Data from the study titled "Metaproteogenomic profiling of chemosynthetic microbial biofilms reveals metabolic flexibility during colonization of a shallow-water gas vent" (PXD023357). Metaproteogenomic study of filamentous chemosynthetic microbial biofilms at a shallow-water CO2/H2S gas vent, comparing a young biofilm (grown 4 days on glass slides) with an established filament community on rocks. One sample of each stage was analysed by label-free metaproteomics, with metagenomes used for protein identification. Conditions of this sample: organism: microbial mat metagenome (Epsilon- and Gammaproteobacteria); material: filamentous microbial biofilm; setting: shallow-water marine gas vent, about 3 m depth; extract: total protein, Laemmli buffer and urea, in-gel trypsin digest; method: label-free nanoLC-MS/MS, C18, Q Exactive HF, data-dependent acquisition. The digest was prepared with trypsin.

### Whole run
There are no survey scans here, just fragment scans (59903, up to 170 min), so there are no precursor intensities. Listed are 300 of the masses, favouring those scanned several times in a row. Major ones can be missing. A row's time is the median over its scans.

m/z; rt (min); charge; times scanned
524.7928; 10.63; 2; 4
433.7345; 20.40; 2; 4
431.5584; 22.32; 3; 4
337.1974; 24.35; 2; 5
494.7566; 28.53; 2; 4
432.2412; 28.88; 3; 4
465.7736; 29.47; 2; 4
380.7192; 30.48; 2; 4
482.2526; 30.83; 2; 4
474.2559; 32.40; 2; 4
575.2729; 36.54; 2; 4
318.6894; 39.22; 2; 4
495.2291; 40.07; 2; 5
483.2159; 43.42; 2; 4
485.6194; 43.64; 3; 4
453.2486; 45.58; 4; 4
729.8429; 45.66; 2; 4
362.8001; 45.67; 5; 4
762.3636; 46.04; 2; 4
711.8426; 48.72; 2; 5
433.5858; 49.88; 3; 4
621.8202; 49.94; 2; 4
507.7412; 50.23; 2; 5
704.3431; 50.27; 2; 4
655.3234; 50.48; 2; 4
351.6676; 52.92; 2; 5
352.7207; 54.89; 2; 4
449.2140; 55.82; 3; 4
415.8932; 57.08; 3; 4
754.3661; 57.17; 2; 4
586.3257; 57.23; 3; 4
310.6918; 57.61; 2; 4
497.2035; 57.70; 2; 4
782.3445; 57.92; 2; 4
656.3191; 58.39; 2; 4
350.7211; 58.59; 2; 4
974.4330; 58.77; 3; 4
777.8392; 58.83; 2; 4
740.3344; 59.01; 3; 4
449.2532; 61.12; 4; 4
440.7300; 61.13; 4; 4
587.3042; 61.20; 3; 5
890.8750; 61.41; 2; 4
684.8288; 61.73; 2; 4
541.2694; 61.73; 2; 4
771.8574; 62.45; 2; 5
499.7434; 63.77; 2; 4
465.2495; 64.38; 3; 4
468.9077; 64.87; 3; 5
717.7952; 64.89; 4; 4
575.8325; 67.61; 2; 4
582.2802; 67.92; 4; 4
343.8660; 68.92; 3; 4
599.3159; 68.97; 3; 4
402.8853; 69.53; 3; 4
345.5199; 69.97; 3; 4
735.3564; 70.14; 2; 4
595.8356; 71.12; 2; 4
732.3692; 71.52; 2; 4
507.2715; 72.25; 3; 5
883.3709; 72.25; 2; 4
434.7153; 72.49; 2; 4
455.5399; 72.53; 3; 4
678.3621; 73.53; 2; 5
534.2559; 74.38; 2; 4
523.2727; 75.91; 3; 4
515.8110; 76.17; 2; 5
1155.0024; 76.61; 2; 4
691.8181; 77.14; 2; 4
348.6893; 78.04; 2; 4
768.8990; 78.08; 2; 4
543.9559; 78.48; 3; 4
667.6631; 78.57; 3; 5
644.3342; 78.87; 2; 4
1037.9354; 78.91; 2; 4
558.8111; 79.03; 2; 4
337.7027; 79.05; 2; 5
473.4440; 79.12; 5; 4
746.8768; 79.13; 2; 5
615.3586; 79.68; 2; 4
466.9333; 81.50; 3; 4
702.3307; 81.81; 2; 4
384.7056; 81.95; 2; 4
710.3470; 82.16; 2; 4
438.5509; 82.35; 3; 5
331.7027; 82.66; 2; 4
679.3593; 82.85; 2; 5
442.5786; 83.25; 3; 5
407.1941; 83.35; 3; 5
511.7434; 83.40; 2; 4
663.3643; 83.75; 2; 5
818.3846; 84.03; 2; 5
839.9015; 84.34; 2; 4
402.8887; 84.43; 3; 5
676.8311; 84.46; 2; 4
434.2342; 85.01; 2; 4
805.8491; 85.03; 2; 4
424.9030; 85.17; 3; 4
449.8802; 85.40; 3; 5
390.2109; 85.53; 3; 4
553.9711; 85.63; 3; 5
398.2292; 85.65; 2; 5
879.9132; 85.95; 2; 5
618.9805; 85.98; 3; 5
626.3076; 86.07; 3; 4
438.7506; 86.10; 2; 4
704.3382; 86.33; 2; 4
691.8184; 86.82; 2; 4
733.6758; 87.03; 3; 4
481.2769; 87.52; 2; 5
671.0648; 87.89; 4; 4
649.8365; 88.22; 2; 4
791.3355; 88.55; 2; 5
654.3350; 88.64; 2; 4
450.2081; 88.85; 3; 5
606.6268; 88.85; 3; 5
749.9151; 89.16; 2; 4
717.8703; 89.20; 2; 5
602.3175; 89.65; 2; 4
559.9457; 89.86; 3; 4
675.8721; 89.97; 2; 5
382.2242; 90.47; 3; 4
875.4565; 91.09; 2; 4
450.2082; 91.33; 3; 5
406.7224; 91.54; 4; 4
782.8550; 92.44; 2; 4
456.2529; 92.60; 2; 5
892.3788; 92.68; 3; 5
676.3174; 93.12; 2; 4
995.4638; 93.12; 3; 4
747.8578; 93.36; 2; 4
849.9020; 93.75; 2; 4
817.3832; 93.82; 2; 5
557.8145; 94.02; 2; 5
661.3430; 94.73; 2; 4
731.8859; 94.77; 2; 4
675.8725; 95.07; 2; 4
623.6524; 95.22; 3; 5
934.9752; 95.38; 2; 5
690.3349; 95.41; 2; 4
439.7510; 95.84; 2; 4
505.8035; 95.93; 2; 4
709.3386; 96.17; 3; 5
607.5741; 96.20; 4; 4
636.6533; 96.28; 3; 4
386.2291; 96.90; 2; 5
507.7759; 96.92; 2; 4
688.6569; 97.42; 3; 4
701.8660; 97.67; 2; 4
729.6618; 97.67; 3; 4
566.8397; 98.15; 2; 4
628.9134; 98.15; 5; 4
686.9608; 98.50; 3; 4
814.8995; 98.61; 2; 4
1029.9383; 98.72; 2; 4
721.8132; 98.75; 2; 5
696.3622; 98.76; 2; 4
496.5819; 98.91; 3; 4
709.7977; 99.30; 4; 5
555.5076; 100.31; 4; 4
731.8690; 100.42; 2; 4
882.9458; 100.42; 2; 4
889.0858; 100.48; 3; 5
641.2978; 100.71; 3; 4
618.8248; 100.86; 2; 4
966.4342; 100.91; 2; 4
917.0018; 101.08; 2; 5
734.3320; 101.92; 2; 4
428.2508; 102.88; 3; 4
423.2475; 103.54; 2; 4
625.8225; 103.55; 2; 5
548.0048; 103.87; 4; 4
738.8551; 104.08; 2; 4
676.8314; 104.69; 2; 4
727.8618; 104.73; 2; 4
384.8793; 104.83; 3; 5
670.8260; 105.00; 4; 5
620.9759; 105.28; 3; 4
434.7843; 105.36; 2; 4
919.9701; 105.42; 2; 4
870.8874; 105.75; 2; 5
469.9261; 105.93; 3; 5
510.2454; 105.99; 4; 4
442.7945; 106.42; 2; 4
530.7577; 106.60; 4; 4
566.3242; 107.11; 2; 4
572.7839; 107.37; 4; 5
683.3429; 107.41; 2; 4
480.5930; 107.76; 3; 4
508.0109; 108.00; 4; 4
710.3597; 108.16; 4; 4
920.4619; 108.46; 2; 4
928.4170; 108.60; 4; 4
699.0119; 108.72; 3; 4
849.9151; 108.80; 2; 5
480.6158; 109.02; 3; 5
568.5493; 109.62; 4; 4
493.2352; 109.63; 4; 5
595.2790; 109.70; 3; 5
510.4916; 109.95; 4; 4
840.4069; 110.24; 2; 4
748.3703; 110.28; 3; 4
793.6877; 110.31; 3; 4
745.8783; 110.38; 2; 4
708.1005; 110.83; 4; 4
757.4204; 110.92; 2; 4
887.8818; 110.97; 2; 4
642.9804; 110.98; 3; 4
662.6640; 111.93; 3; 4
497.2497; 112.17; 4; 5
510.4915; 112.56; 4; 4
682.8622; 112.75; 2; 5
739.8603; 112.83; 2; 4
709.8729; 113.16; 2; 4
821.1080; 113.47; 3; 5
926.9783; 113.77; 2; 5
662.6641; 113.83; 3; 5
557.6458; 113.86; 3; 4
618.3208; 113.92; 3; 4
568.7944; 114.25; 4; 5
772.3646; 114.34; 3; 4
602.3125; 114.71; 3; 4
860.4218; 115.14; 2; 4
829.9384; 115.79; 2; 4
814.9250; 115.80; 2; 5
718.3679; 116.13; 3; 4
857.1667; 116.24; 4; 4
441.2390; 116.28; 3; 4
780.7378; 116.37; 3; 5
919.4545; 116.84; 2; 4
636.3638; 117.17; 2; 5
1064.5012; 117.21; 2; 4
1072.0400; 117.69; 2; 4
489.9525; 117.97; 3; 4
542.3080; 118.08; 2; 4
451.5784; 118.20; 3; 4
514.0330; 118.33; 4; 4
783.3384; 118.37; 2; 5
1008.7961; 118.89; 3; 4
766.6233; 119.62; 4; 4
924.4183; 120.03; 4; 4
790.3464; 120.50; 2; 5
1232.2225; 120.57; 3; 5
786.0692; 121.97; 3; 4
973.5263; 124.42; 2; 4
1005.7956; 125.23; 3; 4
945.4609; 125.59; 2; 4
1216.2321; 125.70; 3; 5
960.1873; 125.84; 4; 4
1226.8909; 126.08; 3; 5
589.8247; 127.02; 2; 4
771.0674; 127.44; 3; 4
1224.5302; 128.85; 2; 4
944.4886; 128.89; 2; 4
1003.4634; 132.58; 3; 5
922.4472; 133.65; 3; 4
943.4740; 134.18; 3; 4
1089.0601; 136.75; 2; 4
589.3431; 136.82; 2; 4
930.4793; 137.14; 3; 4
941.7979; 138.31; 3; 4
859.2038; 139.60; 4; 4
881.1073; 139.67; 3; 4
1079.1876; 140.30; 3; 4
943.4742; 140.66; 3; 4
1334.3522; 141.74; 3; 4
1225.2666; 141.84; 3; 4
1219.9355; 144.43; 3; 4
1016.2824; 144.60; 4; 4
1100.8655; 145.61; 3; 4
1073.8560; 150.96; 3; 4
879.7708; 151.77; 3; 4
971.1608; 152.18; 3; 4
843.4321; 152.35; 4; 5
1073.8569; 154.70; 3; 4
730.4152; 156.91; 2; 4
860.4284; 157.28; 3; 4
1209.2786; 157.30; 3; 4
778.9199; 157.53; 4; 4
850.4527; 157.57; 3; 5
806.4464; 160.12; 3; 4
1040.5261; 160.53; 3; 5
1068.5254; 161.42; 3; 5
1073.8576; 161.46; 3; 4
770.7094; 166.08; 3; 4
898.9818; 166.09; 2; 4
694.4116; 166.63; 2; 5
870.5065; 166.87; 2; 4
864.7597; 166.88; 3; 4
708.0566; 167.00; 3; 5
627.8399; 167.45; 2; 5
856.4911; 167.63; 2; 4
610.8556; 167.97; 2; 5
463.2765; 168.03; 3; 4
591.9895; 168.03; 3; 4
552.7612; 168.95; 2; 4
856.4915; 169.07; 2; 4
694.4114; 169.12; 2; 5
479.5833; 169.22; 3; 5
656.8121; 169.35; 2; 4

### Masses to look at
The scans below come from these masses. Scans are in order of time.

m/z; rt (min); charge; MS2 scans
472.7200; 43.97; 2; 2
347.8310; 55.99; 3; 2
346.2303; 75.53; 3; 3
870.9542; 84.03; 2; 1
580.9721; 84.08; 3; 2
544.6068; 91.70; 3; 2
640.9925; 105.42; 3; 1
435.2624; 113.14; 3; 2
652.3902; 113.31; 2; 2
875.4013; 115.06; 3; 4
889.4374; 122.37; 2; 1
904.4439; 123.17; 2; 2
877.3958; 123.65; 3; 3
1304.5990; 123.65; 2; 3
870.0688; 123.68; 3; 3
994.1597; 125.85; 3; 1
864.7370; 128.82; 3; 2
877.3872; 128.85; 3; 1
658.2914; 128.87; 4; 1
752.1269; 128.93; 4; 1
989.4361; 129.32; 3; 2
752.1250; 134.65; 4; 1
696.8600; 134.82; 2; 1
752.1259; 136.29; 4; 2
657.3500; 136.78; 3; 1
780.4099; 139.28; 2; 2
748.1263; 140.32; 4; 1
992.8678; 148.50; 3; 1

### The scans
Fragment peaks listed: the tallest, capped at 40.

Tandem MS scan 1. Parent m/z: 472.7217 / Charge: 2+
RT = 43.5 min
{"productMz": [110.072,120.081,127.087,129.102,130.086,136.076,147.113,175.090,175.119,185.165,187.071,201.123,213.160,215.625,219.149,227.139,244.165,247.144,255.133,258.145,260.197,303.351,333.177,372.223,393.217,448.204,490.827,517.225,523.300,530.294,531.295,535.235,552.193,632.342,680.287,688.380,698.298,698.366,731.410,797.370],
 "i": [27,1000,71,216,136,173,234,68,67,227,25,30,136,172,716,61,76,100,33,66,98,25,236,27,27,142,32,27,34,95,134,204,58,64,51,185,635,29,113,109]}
Leading candidate: FVYSDGEK - 0.99
Interpreted peaks:
- y1, 147.113
- y3, 333.177
- y4, 448.204
- y5, 535.235
- y6, 698.298
- y7, 797.370
- b2, 247.144
- y1-H2O, 129.102
- y1-NH3, 130.086
- y2-H2O, 258.145
- y5-H2O, 517.225
- y6-H2O, 680.287
- a2, 219.149
- GE internal, 187.071
- immonium F, 120.081
- immonium Y, 136.076

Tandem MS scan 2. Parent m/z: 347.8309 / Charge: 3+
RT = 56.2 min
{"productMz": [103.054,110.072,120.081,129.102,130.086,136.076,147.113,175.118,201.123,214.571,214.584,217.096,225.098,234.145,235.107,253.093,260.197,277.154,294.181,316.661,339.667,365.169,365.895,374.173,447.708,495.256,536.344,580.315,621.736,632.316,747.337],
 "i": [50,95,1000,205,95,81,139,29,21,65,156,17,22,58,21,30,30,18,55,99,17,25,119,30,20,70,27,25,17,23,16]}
Leading candidate: FFDHSNFK - 0.99
Interpreted peaks:
- y1, 147.113
- y2, 294.181
- y4, 495.256
- y5, 632.316
- y5 2+, 316.661
- y6, 747.337
- y6 2+, 374.173
- y7 2+, 447.708
- y1-H2O, 129.102
- y1-NH3, 130.086
- y2-NH3, 277.154
- y6-H2O 2+, 365.169
- HS internal, 225.098
- DH internal, 253.093
- immonium H, 110.072
- immonium F, 120.081

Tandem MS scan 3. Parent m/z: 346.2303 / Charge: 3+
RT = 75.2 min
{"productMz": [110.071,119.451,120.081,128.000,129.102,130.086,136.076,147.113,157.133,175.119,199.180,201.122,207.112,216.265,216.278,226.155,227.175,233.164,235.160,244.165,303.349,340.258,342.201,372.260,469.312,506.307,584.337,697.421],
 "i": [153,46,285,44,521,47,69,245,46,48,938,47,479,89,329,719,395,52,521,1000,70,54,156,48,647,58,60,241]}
Leading candidate: IIILDPKPK - 0.99
Interpreted peaks:
- y1, 147.113
- y2, 244.165
- y3, 372.260
- y4, 469.312
- y4 2+, 235.160
- y5, 584.337
- y6, 697.421
- b2, 227.175
- b3, 340.258
- y1-H2O, 129.102
- y1-NH3, 130.086
- y2-H2O, 226.155
- a2, 199.180
- ILD internal, 342.201

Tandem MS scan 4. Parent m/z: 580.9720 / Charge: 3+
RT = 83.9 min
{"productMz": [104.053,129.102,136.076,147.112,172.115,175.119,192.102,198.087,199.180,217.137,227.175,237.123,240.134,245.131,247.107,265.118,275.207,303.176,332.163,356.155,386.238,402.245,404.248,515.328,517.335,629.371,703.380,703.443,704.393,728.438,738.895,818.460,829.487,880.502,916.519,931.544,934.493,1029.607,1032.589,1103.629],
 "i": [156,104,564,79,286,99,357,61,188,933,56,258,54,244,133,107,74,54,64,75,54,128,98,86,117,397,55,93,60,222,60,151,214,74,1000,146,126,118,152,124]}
Leading candidate: YTASGGTATLDSVIEKK - 0.99
Interpreted peaks:
- y1, 147.112
- y2, 275.207
- y3, 404.248
- y4, 517.335
- y7, 818.460
- y8, 931.544
- y9, 1032.589
- y10, 1103.629
- y14 2+, 703.380
- y15 2+, 738.895
- b2, 265.118
- y1-H2O, 129.102
- y3-H2O, 386.238
- b2-H2O, 247.107
- a2, 237.123
- immonium Y, 136.076

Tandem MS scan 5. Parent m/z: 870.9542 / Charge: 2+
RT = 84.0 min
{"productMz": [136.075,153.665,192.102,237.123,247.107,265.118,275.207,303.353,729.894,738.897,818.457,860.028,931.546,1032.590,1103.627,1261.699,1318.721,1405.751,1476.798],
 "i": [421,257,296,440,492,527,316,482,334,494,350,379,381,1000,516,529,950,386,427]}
Same neutral mass as scan 4, at another charge and at about the same time. Shared peaks include scan 4's b2, y2, y7, y8, y9, y10 and y15 2+.
Leading candidate: YTASGGTATLDSVIEKK - 0.99
Interpreted peaks:
- y2, 275.207
- y7, 818.457
- y8, 931.546
- y9, 1032.590
- y10, 1103.627
- y12, 1261.699
- y13, 1318.721
- y14, 1405.751
- y15, 1476.798
- y15 2+, 738.897
- b2, 265.118
- y15-H2O 2+, 729.894
- b2-H2O, 247.107
- a2, 237.123
- immonium Y, 136.075

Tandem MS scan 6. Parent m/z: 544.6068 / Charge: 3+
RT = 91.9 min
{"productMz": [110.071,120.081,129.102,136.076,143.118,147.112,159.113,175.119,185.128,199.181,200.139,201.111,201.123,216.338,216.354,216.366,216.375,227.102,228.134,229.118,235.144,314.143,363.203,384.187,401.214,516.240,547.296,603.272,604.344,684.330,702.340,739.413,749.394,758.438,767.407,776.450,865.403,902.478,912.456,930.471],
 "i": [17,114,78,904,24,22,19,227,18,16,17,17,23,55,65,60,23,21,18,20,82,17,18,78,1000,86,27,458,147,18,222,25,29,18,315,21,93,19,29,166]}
Leading candidate: none found

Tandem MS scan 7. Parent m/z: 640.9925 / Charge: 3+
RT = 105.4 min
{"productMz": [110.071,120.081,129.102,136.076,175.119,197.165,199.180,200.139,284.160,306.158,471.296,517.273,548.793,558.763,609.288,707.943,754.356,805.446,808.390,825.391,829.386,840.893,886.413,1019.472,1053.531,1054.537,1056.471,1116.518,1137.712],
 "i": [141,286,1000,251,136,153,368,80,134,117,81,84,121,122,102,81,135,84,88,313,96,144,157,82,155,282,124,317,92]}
Leading candidate: KISFIDTPGHAAFTEMR - 0.90
Interpreted peaks:
- y1, 175.119
- y2, 306.158
- y6, 754.356
- y7, 825.391
- y9, 1019.472
- y10, 1116.518
- y10 2+, 558.763
- y11 2+, 609.288
- b7, 805.446
- b10 2+, 548.793
- immonium H, 110.071
- immonium F, 120.081

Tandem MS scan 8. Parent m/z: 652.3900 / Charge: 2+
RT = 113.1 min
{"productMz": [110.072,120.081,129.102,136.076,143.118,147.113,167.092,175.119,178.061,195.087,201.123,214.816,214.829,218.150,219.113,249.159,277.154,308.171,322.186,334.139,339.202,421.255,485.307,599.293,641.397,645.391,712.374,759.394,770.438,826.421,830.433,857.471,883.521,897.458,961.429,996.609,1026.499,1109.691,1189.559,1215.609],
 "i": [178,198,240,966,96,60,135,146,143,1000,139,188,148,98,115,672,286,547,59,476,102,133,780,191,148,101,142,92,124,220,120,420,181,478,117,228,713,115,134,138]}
Leading candidate: GHILLEGVPGLAK - 0.80; else GHILIEGVPGLAK - 0.20
Interpreted peaks for the first candidate:
- y1, 147.113
- y2, 218.150
- y5, 485.307
- y7, 641.397
- y8, 770.438
- y9, 883.521
- y10, 996.609
- y11, 1109.691
- b2, 195.087
- b3, 308.171
- b4, 421.255
- y1-H2O, 129.102
- y2-NH3, 201.123
- a2, 167.092
- PGLA internal, 339.202
- immonium H, 110.072

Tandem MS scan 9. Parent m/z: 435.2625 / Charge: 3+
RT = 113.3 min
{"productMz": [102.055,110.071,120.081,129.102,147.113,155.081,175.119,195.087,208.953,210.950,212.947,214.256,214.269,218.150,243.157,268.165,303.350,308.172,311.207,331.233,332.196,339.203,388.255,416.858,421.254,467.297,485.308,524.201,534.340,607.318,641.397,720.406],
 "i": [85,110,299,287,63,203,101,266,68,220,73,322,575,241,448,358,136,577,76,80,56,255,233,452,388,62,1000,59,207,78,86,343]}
Leading candidate: GHILLEGVPGLAK - 0.80; else GHILIEGVPGLAK - 0.20
Interpreted peaks for the first candidate:
- y1, 147.113
- y2, 218.150
- y3, 331.233
- y4, 388.255
- y5, 485.308
- y5 2+, 243.157
- y7, 641.397
- b2, 195.087
- b3, 308.172
- b4, 421.254
- b5, 534.340
- b6 2+, 332.196
- b7, 720.406
- y1-H2O, 129.102
- PG internal, 155.081
- PGL internal, 268.165
- PGLA internal, 339.203
- immonium E, 102.055
- immonium H, 110.071

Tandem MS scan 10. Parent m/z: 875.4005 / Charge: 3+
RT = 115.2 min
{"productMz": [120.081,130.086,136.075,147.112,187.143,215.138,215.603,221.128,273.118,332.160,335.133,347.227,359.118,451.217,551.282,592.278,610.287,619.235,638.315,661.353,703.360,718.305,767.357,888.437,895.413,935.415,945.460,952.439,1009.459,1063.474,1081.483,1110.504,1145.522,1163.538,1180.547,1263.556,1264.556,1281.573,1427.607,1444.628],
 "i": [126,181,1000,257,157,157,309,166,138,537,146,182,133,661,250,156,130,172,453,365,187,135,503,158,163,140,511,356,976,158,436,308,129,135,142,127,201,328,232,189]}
Leading candidate: FTTIM(+15.99)LDNEVYGNTGGQESGM(+15.99)SIK - 0.99
Interpreted peaks:
- y1, 147.112
- y3, 347.227
- y5, 551.282
- y6, 638.315
- y7, 767.357
- y8, 895.413
- y10, 1009.459
- y11, 1110.504
- y13, 1281.573
- y14, 1444.628
- b5, 610.287
- b8, 952.439
- b9, 1081.483
- b10, 1180.547
- y1-NH3, 130.086
- y7-CH4SO, 703.360
- y9-CH4SO, 888.437
- y10-CH4SO, 945.460
- y13-H2O, 1263.556
- y14-NH3, 1427.607
- b3-H2O, 332.160
- b5-H2O, 592.278
- b8-NH3, 935.415
- b9-H2O, 1063.474
- a2, 221.128
- TI-CO internal, 187.143
- TI internal, 215.138
- GNT internal, 273.118
- YGN internal, 335.133
- DNE internal, 359.118
- immonium F, 120.081
- immonium Y, 136.075

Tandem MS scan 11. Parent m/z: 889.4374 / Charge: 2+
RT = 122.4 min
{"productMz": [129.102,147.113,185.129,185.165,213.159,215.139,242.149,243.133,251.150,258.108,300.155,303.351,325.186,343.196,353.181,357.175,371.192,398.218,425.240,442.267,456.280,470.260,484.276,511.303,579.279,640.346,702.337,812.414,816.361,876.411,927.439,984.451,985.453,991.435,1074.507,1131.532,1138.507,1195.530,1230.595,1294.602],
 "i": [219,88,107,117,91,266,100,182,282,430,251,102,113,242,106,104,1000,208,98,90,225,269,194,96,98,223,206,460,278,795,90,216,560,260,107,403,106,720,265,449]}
Leading candidate: IAGEIVGFDPSEVMDAK - 0.99
Interpreted peaks:
- y1, 147.113
- y8, 876.411
- y9, 991.435
- y10, 1138.507
- y11, 1195.530
- y12, 1294.602
- b2, 185.129
- b3, 242.149
- b4, 371.192
- b5, 484.276
- y1-H2O, 129.102
- b4-H2O, 353.181
- a4, 343.196
- a5, 456.280
- AGE internal, 258.108
- GEI internal, 300.155

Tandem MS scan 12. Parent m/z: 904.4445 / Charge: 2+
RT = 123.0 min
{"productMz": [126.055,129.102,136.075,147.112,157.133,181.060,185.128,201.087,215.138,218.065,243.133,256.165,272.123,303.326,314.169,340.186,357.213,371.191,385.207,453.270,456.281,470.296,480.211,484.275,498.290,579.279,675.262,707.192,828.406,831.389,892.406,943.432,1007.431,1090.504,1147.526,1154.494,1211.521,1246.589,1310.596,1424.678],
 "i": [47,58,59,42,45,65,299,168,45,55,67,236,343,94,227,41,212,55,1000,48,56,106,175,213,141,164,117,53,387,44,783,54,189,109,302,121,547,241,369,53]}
Leading candidate: IAGE(+14.02)IVGFDPSEVM(+15.99)DAK - 0.60
Interpreted peaks:
- y1, 147.112
- y4, 480.211
- y5, 579.279
- y8, 892.406
- y9, 1007.431
- y10, 1154.494
- y11, 1211.521
- y12, 1310.596
- b2, 185.128
- b4, 385.207
- b5, 498.290
- y1-H2O, 129.102
- y8-CH4SO, 828.406
- y9-CH4SO, 943.432
- y10-CH4SO, 1090.504
- y11-CH4SO, 1147.526
- y12-CH4SO, 1246.589
- a2, 157.133
- a4, 357.213
- a5, 470.296
- GE(+14.02) internal, 201.087
- AGE(+14.02) internal, 272.123
- GE(+14.02)I internal, 314.169
- PSEVM(+15.99)D internal, 675.262

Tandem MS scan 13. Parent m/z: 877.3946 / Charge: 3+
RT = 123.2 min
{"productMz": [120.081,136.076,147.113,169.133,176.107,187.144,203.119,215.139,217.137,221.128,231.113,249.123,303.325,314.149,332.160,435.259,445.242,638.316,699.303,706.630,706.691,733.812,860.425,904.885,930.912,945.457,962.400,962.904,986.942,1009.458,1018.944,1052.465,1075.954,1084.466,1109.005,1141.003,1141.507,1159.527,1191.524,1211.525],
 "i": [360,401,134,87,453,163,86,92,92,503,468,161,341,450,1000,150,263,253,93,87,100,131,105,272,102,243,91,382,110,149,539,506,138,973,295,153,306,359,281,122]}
Leading candidate: FTTIMLDNEVYGNTGGQESGM(+15.99)SIK with a sodium ion in place of a proton (+21.982 Da); the site is not settled - 0.40
Interpreted peaks:
- y1, 147.113
- y6, 638.316
- y10, 1009.458
- y17 2+, 904.885
- y18 2+, 962.400
- y19 2+, 1018.944
- y20 2+, 1084.466
- y21 2+, 1141.003
- y22 2+, 1191.524
- b2, 249.123
- y10-CH4SO, 945.457
- y19-CH4SO 2+, 986.942
- y20-CH4SO 2+, 1052.465
- y20-NH3 2+, 1075.954
- y21-CH4SO 2+, 1109.005
- y22-CH4SO 2+, 1159.527
- b2-H2O, 231.113
- b3-H2O, 332.160
- b4-H2O, 445.242
- a2, 221.128
- TI-CO internal, 187.144
- TI internal, 215.139
- immonium F, 120.081
- immonium Y, 136.076
- y21 2+ isotope, 1141.507

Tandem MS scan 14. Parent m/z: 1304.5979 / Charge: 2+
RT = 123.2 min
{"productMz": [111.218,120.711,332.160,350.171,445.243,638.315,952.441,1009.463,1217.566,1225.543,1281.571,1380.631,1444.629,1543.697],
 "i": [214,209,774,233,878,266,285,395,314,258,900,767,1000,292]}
Against scan 10, this peptide measures about 16.00 Da lighter. Shared peaks include that scan's y6, y10, y13 and y14.
Leading candidate: FTTIMLDNEVYGNTGGQESGM(+15.99)SIK - 0.90
Interpreted peaks:
- y6, 638.315
- y9, 952.441
- y10, 1009.463
- y13, 1281.571
- y14, 1444.629
- y15, 1543.697
- b3, 350.171
- y13-CH4SO, 1217.566
- y14-CH4SO, 1380.631
- b3-H2O, 332.160
- b4-H2O, 445.243

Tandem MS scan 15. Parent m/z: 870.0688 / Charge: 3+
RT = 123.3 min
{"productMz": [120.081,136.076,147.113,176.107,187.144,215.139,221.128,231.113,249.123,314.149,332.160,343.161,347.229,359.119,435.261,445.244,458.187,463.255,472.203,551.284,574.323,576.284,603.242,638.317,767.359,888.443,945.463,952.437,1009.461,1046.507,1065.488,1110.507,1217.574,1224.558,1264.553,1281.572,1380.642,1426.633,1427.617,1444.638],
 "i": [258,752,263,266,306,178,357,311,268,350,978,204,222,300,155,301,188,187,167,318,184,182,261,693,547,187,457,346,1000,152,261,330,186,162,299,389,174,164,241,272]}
Same neutral mass as scan 14, at another charge and at about the same time. The peaks in common include that scan's y6, y9, y10, y13 and y14.
Leading candidate: FTTIMLDNEVYGNTGGQESGM(+15.99)SIK - 0.99
Interpreted peaks:
- y1, 147.113
- y3, 347.229
- y5, 551.284
- y6, 638.317
- y7, 767.359
- y9, 952.437
- y10, 1009.461
- y11, 1110.507
- y12, 1224.558
- y13, 1281.572
- y14, 1444.638
- b2, 249.123
- b4, 463.255
- b9, 1065.488
- y6-CH4SO, 574.323
- y9-CH4SO, 888.443
- y10-CH4SO, 945.463
- y11-CH4SO, 1046.507
- y13-CH4SO, 1217.574
- y13-NH3, 1264.553
- y14-CH4SO, 1380.642
- y14-H2O, 1426.633
- y14-NH3, 1427.617
- b2-H2O, 231.113
- b3-H2O, 332.160
- b4-H2O, 445.244
- b5-H2O, 576.284
- a2, 221.128
- a4, 435.261
- TI-CO internal, 187.144
- TI internal, 215.139
- LDN internal, 343.161
- DNE internal, 359.119
- DNEV internal, 458.187
- LDNE internal, 472.203
- immonium F, 120.081
- immonium Y, 136.076

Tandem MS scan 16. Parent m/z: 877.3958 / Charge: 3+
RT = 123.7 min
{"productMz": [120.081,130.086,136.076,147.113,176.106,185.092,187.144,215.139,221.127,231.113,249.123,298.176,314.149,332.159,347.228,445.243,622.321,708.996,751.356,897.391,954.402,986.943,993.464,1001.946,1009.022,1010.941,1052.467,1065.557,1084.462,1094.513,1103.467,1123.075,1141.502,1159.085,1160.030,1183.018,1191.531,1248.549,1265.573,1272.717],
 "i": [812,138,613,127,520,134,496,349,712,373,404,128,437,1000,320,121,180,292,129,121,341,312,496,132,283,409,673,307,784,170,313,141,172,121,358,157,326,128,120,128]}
Compared with scan 15, this peptide measures about 21.98 Da heavier. The peaks in common include scan 15's b2, y1 and y3.
Leading candidate: FTTIM(+15.99)LDNEVYGNTGGQESGMSIK with a sodium ion in place of a proton (+21.982 Da) (unlocalised) - 0.90
Interpreted peaks:
- y1, 147.113
- y3, 347.228
- y6, 622.321
- y7, 751.356
- y10, 993.464
- y11, 1094.513
- y13, 1265.573
- y18 2+, 954.402
- y19 2+, 1010.941
- y20 2+, 1084.462
- y22 2+, 1191.531
- b2, 249.123
- b9, 1103.467
- y1-NH3, 130.086
- y13-NH3, 1248.549
- y19-H2O 2+, 1001.946
- y20-CH4SO 2+, 1052.467
- y22-NH3 2+, 1183.018
- b2-H2O, 231.113
- b3-H2O, 332.159
- b4-H2O, 445.243
- a2, 221.127
- TI-CO internal, 187.144
- TI internal, 215.139
- immonium F, 120.081
- immonium Y, 136.076

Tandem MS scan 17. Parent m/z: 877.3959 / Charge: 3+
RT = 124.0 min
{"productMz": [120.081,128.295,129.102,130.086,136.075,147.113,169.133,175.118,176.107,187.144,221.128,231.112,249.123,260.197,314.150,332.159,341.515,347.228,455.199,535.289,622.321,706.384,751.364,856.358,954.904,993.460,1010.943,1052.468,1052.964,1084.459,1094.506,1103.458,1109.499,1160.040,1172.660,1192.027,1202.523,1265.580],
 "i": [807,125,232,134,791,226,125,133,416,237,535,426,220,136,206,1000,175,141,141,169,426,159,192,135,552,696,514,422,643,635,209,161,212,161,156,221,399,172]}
Same precursor as scan 16 and at about the same time. Shared peaks include scan 16's y3, y6, y7, y10, y11, y13, y19 2+ and y20 2+.
Leading candidate: FTTIM(+15.99)LDNEVYGNTGGQESGMSIK with a sodium ion in place of a proton (+21.982 Da) (unlocalised) - 0.90
Interpreted peaks:
- y1, 147.113
- y2, 260.197
- y3, 347.228
- y5, 535.289
- y6, 622.321
- y7, 751.364
- y10, 993.460
- y11, 1094.506
- y13, 1265.580
- y19 2+, 1010.943
- y20 2+, 1084.459
- b2, 249.123
- b9, 1103.458
- b10, 1202.523
- y1-H2O, 129.102
- y1-NH3, 130.086
- y20-CH4SO 2+, 1052.468
- b2-H2O, 231.112
- b3-H2O, 332.159
- a2, 221.128
- immonium F, 120.081
- immonium Y, 136.075
- y20-CH4SO 2+ isotope, 1052.964

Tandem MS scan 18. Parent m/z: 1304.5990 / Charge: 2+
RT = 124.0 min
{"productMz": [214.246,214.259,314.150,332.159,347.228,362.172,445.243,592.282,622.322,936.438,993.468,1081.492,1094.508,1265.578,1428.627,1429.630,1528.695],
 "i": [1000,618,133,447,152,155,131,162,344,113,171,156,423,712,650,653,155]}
Compared with scan 10, this peptide measures about 16.00 Da lighter. Shared peaks include that scan's b9 and y3. Shifted by that mass: scan 10's y6 to 622.322, y10 to 993.468, y11 to 1094.508, y13 to 1265.578, y14 to 1428.627.
Leading candidate: FTTIM(+15.99)LDNEVYGNTGGQESGMSIK - 0.90
Interpreted peaks:
- y3, 347.228
- y6, 622.322
- y9, 936.438
- y10, 993.468
- y11, 1094.508
- y13, 1265.578
- y14, 1428.627
- b9, 1081.492
- b3-H2O, 332.159
- b4-H2O, 445.243
- b5-H2O, 592.282
- TIM(+15.99) internal, 362.172
- y14 isotope, 1429.630

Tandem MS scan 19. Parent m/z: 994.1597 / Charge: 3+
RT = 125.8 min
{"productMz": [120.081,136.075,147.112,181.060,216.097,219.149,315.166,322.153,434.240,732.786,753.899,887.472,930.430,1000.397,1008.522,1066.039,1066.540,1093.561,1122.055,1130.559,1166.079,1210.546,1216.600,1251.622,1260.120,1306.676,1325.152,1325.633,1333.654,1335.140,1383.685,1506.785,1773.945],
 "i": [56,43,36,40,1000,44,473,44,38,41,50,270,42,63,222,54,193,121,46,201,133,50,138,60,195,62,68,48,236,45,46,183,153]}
Leading candidate: unidentified

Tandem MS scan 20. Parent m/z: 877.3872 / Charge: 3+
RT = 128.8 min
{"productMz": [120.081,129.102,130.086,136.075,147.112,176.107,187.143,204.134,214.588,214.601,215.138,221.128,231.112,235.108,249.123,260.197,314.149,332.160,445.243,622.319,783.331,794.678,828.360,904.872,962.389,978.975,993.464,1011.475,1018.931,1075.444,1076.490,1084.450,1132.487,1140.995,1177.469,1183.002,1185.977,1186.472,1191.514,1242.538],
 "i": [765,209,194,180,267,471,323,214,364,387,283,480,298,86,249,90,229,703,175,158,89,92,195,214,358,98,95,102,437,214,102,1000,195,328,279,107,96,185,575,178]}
Leading candidate: FTTIMLDNEVYGNTGGQESGMSIK and a calcium ion in place of two protons (+37.947 Da), position not fixed by the fragments - 0.40
Interpreted peaks:
- y1, 147.112
- y2, 260.197
- y6, 622.319
- y10, 993.464
- y17 2+, 904.872
- y18 2+, 962.389
- y19 2+, 1018.931
- y20 2+, 1084.450
- y21 2+, 1140.995
- y22 2+, 1191.514
- y22 3+, 794.678
- y23 3+, 828.360
- b2, 249.123
- y1-H2O, 129.102
- y1-NH3, 130.086
- y20-H2O 2+, 1075.444
- y21-NH3 2+, 1132.487
- y22-NH3 2+, 1183.002
- b2-H2O, 231.112
- b3-H2O, 332.160
- b4-H2O, 445.243
- a2, 221.128
- TI-CO internal, 187.143
- TI internal, 215.138
- immonium F, 120.081
- immonium Y, 136.075

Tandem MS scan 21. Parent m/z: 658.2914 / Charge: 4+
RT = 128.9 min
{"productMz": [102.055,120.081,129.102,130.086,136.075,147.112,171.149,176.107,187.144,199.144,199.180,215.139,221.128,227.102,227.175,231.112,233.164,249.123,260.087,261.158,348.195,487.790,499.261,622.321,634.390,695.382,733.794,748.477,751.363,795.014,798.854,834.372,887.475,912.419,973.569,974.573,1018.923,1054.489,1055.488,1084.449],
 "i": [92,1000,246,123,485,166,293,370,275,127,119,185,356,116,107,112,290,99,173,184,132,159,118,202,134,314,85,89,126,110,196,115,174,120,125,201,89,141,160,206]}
Leading candidate: FTTIMLDNEVYGNTGGQESGMSIK, carrying a calcium ion in place of two protons (+37.947 Da) at an undetermined site - 0.40
Interpreted peaks:
- y1, 147.112
- y6, 622.321
- y7, 751.363
- y19 2+, 1018.923
- y20 2+, 1084.449
- b2, 249.123
- y1-H2O, 129.102
- y1-NH3, 130.086
- b2-H2O, 231.112
- a2, 221.128
- immonium E, 102.055
- immonium F, 120.081
- immonium Y, 136.075

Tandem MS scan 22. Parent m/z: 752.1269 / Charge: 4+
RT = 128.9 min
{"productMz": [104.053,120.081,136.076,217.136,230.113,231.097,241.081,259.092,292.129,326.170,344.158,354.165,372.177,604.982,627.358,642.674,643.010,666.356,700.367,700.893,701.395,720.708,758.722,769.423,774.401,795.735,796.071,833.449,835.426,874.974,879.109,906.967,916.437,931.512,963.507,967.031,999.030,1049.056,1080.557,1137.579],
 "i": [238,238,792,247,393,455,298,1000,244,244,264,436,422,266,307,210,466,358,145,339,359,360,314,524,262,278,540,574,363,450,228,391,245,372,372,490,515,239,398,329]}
Leading candidate: EEIMTQNYALM(+15.99)QHFVLVTQGMRPPR - 0.90
Interpreted peaks:
- y11 2+, 627.358
- y12 2+, 700.893
- y13 2+, 769.423
- y14 2+, 833.449
- y15 2+, 906.967
- y15 3+, 604.982
- y16 2+, 963.507
- y16 3+, 642.674
- y17 2+, 999.030
- y17 3+, 666.356
- y18 2+, 1080.557
- y18 3+, 720.708
- y19 2+, 1137.579
- y19 3+, 758.722
- b2, 259.092
- b3, 372.177
- y15-CH4SO 2+, 874.974
- y16-CH4SO 2+, 931.512
- y17-CH4SO 2+, 967.031
- b2-H2O, 241.081
- b3-H2O, 354.165
- a2, 231.097
- TQ internal, 230.113
- TQN internal, 344.158
- immonium M, 104.053
- immonium F, 120.081
- immonium Y, 136.076
- y16 3+ isotope, 643.010
- y12 2+ isotope, 701.395

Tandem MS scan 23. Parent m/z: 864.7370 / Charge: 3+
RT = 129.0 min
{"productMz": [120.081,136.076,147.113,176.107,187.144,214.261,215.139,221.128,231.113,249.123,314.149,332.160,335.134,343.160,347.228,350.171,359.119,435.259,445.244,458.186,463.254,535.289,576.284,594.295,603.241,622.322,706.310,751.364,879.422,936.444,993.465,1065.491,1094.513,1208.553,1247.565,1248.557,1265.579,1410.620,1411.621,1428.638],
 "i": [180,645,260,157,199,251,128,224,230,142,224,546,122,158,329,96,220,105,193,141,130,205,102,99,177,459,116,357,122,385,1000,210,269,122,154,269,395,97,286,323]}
Compared with scan 14, this peptide measures about 15.99 Da lighter. Shared peaks include scan 14's b3. Moved by the same mass: scan 14's y6 to 622.322, y10 to 993.465, y13 to 1265.579, y14 to 1428.638.
Leading candidate: FTTIMLDNEVYGNTGGQESGMSIK - 0.99
Interpreted peaks:
- y1, 147.113
- y3, 347.228
- y5, 535.289
- y6, 622.322
- y7, 751.364
- y8, 879.422
- y10, 993.465
- y11, 1094.513
- y12, 1208.553
- y13, 1265.579
- y14, 1428.638
- b2, 249.123
- b3, 350.171
- b4, 463.254
- b5, 594.295
- b8, 936.444
- b9, 1065.491
- y13-H2O, 1247.565
- y13-NH3, 1248.557
- y14-H2O, 1410.620
- y14-NH3, 1411.621
- y14-NH3 2+, 706.310
- b2-H2O, 231.113
- b3-H2O, 332.160
- b4-H2O, 445.244
- b5-H2O, 576.284
- a2, 221.128
- a4, 435.259
- TI-CO internal, 187.144
- TI internal, 215.139
- YGN internal, 335.134
- LDN internal, 343.160
- DNE internal, 359.119
- DNEV internal, 458.186
- immonium F, 120.081
- immonium Y, 136.076

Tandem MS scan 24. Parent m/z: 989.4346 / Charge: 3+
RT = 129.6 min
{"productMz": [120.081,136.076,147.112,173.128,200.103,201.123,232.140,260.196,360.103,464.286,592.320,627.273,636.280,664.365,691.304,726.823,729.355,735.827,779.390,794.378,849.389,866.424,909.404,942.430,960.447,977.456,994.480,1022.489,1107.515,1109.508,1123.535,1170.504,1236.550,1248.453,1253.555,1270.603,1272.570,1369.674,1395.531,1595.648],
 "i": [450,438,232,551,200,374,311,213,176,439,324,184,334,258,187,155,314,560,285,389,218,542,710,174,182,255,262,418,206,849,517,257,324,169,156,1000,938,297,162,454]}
Leading candidate: SLFSEAHSTFEEDDVYDQSDAEGFIK - 0.99
Interpreted peaks:
- y1, 147.112
- y2, 260.196
- y4, 464.286
- y6, 664.365
- y7, 779.390
- y8, 866.424
- y9, 994.480
- y10, 1109.508
- y11, 1272.570
- b2, 201.123
- b9, 960.447
- b10, 1107.515
- b11, 1236.550
- b14, 1595.648
- y8-NH3, 849.389
- y9-NH3, 977.456
- b9-H2O, 942.430
- a2, 173.128
- EDD internal, 360.103
- immonium F, 120.081
- immonium Y, 136.076

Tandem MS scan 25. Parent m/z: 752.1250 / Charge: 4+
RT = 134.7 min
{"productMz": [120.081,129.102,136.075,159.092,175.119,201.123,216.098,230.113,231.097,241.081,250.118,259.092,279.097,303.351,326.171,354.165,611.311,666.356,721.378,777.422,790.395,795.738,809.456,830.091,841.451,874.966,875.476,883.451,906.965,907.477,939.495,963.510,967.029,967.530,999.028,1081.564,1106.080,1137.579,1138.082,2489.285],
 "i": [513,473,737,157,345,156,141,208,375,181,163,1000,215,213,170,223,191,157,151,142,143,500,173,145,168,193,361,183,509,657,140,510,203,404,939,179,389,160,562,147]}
The same precursor as scan 22, but 6 min later. A modification may sit on another residue here, which would move the fragments between the two sites. The peaks in common include scan 22's b2, y15 2+, y16 2+, y17 2+, y17 3+ and y19 2+.
Leading candidate: EEIMTQNYALMQHFVLVTQGM(+15.99)RPPR - 0.90
Interpreted peaks:
- y1, 175.119
- y13 2+, 777.422
- y14 2+, 841.451
- y15 2+, 906.965
- y16 2+, 963.510
- y17 2+, 999.028
- y17 3+, 666.356
- y19 2+, 1137.579
- b2, 259.092
- y14-CH4SO 2+, 809.456
- y15-CH4SO 2+, 874.966
- y17-CH4SO 2+, 967.029
- b2-H2O, 241.081
- b3-H2O, 354.165
- a2, 231.097
- VT internal, 201.123
- TQ internal, 230.113
- immonium F, 120.081
- immonium Y, 136.075
- y15-CH4SO 2+ isotope, 875.476
- y17-CH4SO 2+ isotope, 967.530

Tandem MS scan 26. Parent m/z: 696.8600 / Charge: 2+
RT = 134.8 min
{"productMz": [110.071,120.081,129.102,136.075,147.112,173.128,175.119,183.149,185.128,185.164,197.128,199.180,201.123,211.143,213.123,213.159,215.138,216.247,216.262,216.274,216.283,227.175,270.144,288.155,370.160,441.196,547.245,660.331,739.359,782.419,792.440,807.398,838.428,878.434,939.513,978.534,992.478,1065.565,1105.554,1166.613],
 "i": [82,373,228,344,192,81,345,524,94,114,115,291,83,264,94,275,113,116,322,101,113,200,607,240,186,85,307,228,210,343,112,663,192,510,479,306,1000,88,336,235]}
Leading candidate: SSLLNAFLNEER - 0.99
Interpreted peaks:
- y1, 175.119
- y4, 547.245
- y5, 660.331
- y6, 807.398
- y7, 878.434
- y8, 992.478
- y9, 1105.554
- b3, 288.155
- b3-H2O, 270.144
- SL-CO internal, 173.128
- LL-CO internal, 199.180
- SL internal, 201.123
- LL internal, 227.175
- immonium F, 120.081

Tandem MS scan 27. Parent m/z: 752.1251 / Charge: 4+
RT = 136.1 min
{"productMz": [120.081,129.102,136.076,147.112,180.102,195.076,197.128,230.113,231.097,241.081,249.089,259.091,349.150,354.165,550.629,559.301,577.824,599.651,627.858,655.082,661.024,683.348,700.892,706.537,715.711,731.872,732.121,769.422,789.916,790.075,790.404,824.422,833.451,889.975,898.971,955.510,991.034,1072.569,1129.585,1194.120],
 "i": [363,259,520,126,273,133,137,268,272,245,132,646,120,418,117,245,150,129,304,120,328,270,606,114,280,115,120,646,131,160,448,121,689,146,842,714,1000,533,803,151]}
The same precursor as scan 22, but 7 min later. A modification may sit on another residue here, which would move the fragments between the two sites. The peaks in common include that scan's b2, y12 2+, y13 2+ and y14 2+.
Leading candidate: EEIM(+15.99)TQNYALMQHFVLVTQGMRPPR - 0.90
Interpreted peaks:
- y10 2+, 577.824
- y12 2+, 700.892
- y13 2+, 769.422
- y14 2+, 833.451
- y15 2+, 898.971
- y15 3+, 599.651
- y16 2+, 955.510
- y17 2+, 991.034
- y17 3+, 661.024
- y18 2+, 1072.569
- y19 2+, 1129.585
- b2, 259.091
- y7-NH3, 824.422
- y15-H2O 2+, 889.975
- b2-H2O, 241.081
- b3-H2O, 354.165
- a2, 231.097
- TQ internal, 230.113
- M(+15.99)T internal, 249.089
- NYA internal, 349.150
- immonium F, 120.081
- immonium Y, 136.076

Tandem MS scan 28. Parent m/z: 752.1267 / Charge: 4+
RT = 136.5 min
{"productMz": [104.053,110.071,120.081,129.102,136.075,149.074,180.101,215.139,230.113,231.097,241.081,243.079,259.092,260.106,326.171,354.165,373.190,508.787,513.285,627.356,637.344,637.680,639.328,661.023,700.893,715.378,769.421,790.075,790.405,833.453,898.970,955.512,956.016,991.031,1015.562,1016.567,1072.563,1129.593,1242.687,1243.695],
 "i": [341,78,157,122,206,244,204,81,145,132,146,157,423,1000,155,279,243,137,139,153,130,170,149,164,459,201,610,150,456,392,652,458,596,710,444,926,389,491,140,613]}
The same precursor as scan 22, but 8 min later. A modification may sit on another residue here, which would move the fragments between the two sites. Recurring here: that scan's b2, y11 2+, y12 2+, y13 2+ and y14 2+.
Leading candidate: EEIM(+15.99)TQNYALMQHFVLVTQGMRPPR - 0.90
Interpreted peaks:
- y11 2+, 627.356
- y12 2+, 700.893
- y13 2+, 769.421
- y13 3+, 513.285
- y14 2+, 833.453
- y15 2+, 898.970
- y16 2+, 955.512
- y16 3+, 637.344
- y17 2+, 991.031
- y17 3+, 661.023
- y18 2+, 1072.563
- y18 3+, 715.378
- y19 2+, 1129.593
- b2, 259.092
- b2-H2O, 241.081
- b3-H2O, 354.165
- a2, 231.097
- TQ internal, 230.113
- MQ internal, 260.106
- LMQ internal, 373.190
- immonium M, 104.053
- immonium H, 110.071
- immonium F, 120.081
- immonium Y, 136.075
- y16 3+ isotope, 637.680
- y16 2+ isotope, 956.016

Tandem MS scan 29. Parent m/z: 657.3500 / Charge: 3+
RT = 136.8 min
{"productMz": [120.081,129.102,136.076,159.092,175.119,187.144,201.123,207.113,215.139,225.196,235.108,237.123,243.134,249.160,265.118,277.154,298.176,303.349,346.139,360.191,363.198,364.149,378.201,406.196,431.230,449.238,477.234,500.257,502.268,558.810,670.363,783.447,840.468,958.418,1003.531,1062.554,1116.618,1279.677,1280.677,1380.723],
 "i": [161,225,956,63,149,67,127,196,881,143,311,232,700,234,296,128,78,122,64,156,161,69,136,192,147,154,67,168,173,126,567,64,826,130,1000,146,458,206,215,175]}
Leading candidate: IEYALTYIYGIGLHTSR - 0.99
Interpreted peaks:
- y1, 175.119
- y3, 363.198
- y4, 500.257
- y6, 670.363
- y7, 783.447
- y8, 840.468
- y9, 1003.531
- y9 2+, 502.268
- y10, 1116.618
- y10 2+, 558.810
- y11, 1279.677
- y12, 1380.723
- b2, 243.134
- b3, 406.196
- b4, 477.234
- a2, 215.139
- a3, 378.201
- a4, 449.238
- YA-CO internal, 207.113
- YA internal, 235.108
- TY-CO internal, 237.123
- YI-CO internal, 249.160
- TY internal, 265.118
- YI internal, 277.154
- EYA-H2O internal, 346.139
- EYA internal, 364.149
- immonium Y, 136.076
- y11 isotope, 1280.677

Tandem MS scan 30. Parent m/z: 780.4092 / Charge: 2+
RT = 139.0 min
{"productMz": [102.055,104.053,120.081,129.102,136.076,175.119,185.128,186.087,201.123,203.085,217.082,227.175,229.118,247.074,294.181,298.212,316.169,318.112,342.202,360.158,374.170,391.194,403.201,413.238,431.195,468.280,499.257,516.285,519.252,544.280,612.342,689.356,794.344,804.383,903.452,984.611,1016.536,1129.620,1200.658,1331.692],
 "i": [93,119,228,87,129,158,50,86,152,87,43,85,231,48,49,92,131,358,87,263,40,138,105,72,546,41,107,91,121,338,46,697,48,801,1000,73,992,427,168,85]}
Leading candidate: IDMALLVDGLQSER - 0.55; else LDMALLVDGLQSER - 0.45
Interpreted peaks for the first candidate:
- y1, 175.119
- y3, 391.194
- y4, 519.252
- y6, 689.356
- y7, 804.383
- y8, 903.452
- y9, 1016.536
- y10, 1129.620
- y11, 1200.658
- y12, 1331.692
- b2, 229.118
- b3, 360.158
- b4, 431.195
- b5, 544.280
- y3-NH3, 374.170
- a2, 201.123
- a4, 403.201
- a5, 516.285
- AL internal, 185.128
- MA internal, 203.085
- SE internal, 217.082
- LL internal, 227.175
- DM internal, 247.074
- ALL internal, 298.212
- MAL internal, 316.169
- DMA internal, 318.112
- immonium E, 102.055
- immonium M, 104.053

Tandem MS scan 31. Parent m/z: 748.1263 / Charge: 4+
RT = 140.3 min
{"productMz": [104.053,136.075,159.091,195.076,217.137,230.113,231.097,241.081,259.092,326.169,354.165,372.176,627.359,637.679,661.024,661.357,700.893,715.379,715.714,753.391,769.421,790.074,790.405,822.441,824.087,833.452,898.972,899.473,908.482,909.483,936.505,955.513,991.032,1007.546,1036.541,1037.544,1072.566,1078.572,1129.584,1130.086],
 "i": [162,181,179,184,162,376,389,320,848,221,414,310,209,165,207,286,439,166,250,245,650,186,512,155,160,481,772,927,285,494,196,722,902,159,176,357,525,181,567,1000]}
Against scan 25, the neutral mass is about 15.99 Da lighter. The peaks in common include that scan's b2. Moved by the same mass, divided by the ion's charge: scan 25's y13 2+ to 769.421, y14 2+ to 833.452, y15 2+ to 898.972, y16 2+ to 955.513, y17 2+ to 991.032.
Leading candidate: EEIMTQNYALMQHFVLVTQGMRPPR - 0.90
Interpreted peaks:
- y11 2+, 627.359
- y12 2+, 700.893
- y13 2+, 769.421
- y14 2+, 833.452
- y15 2+, 898.972
- y16 2+, 955.513
- y17 2+, 991.032
- y17 3+, 661.024
- y18 2+, 1072.566
- y18 3+, 715.379
- y19 2+, 1129.584
- y19 3+, 753.391
- b2, 259.092
- b3, 372.176
- b2-H2O, 241.081
- b3-H2O, 354.165
- a2, 231.097
- TQ internal, 230.113
- immonium M, 104.053
- immonium Y, 136.075
- y17 3+ isotope, 661.357
- y18 3+ isotope, 715.714
- y15 2+ isotope, 899.473
- y19 2+ isotope, 1130.086

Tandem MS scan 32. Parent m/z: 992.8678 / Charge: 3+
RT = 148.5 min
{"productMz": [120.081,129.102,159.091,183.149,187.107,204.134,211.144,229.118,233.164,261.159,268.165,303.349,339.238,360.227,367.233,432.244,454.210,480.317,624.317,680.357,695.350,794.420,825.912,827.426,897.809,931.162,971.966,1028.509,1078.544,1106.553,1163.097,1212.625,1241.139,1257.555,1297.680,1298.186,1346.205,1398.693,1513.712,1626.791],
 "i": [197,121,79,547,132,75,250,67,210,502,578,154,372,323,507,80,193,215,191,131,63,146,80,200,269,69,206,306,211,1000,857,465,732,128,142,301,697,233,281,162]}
Leading candidate: no reliable match

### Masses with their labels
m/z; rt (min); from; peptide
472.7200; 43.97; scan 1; FVYSDGEK
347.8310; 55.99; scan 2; FFDHSNFK
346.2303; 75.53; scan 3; IIILDPKPK
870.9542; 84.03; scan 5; YTASGGTATLDSVIEKK
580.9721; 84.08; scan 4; YTASGGTATLDSVIEKK
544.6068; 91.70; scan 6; unlabelled
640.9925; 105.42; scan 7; KISFIDTPGHAAFTEMR
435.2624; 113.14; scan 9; GHILLEGVPGLAK (I or L uncertain)
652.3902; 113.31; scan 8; GHILLEGVPGLAK (I or L uncertain)
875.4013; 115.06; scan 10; FTTIM(+15.99)LDNEVYGNTGGQESGM(+15.99)SIK
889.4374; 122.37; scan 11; IAGEIVGFDPSEVMDAK
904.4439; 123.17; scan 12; IAGE(+14.02)IVGFDPSEVM(+15.99)DAK (uncertain)
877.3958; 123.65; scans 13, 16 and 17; FTTIM(+15.99)LDNEVYGNTGGQESGMSIK with a sodium ion in place of a proton (+21.982 Da) (unlocalised)
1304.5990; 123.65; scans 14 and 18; FTTIM(+15.99)LDNEVYGNTGGQESGMSIK
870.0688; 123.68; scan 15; FTTIMLDNEVYGNTGGQESGM(+15.99)SIK
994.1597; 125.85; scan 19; unlabelled
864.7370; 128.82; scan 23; FTTIMLDNEVYGNTGGQESGMSIK
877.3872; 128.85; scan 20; FTTIMLDNEVYGNTGGQESGMSIK with a calcium ion in place of two protons (+37.947 Da) (unlocalised) (only a guess)
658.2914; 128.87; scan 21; FTTIMLDNEVYGNTGGQESGMSIK plus a calcium ion in place of two protons (+37.947 Da), site not determined (only a guess)
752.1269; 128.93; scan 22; EEIMTQNYALM(+15.99)QHFVLVTQGMRPPR
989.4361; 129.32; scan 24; SLFSEAHSTFEEDDVYDQSDAEGFIK
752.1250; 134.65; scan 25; EEIMTQNYALMQHFVLVTQGM(+15.99)RPPR
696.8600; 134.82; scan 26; SSLLNAFLNEER
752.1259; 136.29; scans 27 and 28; EEIM(+15.99)TQNYALMQHFVLVTQGMRPPR
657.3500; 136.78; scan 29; IEYALTYIYGIGLHTSR
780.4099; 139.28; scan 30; IDMALLVDGLQSER (I or L uncertain)
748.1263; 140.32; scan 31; EEIMTQNYALMQHFVLVTQGMRPPR
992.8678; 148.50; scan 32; unlabelled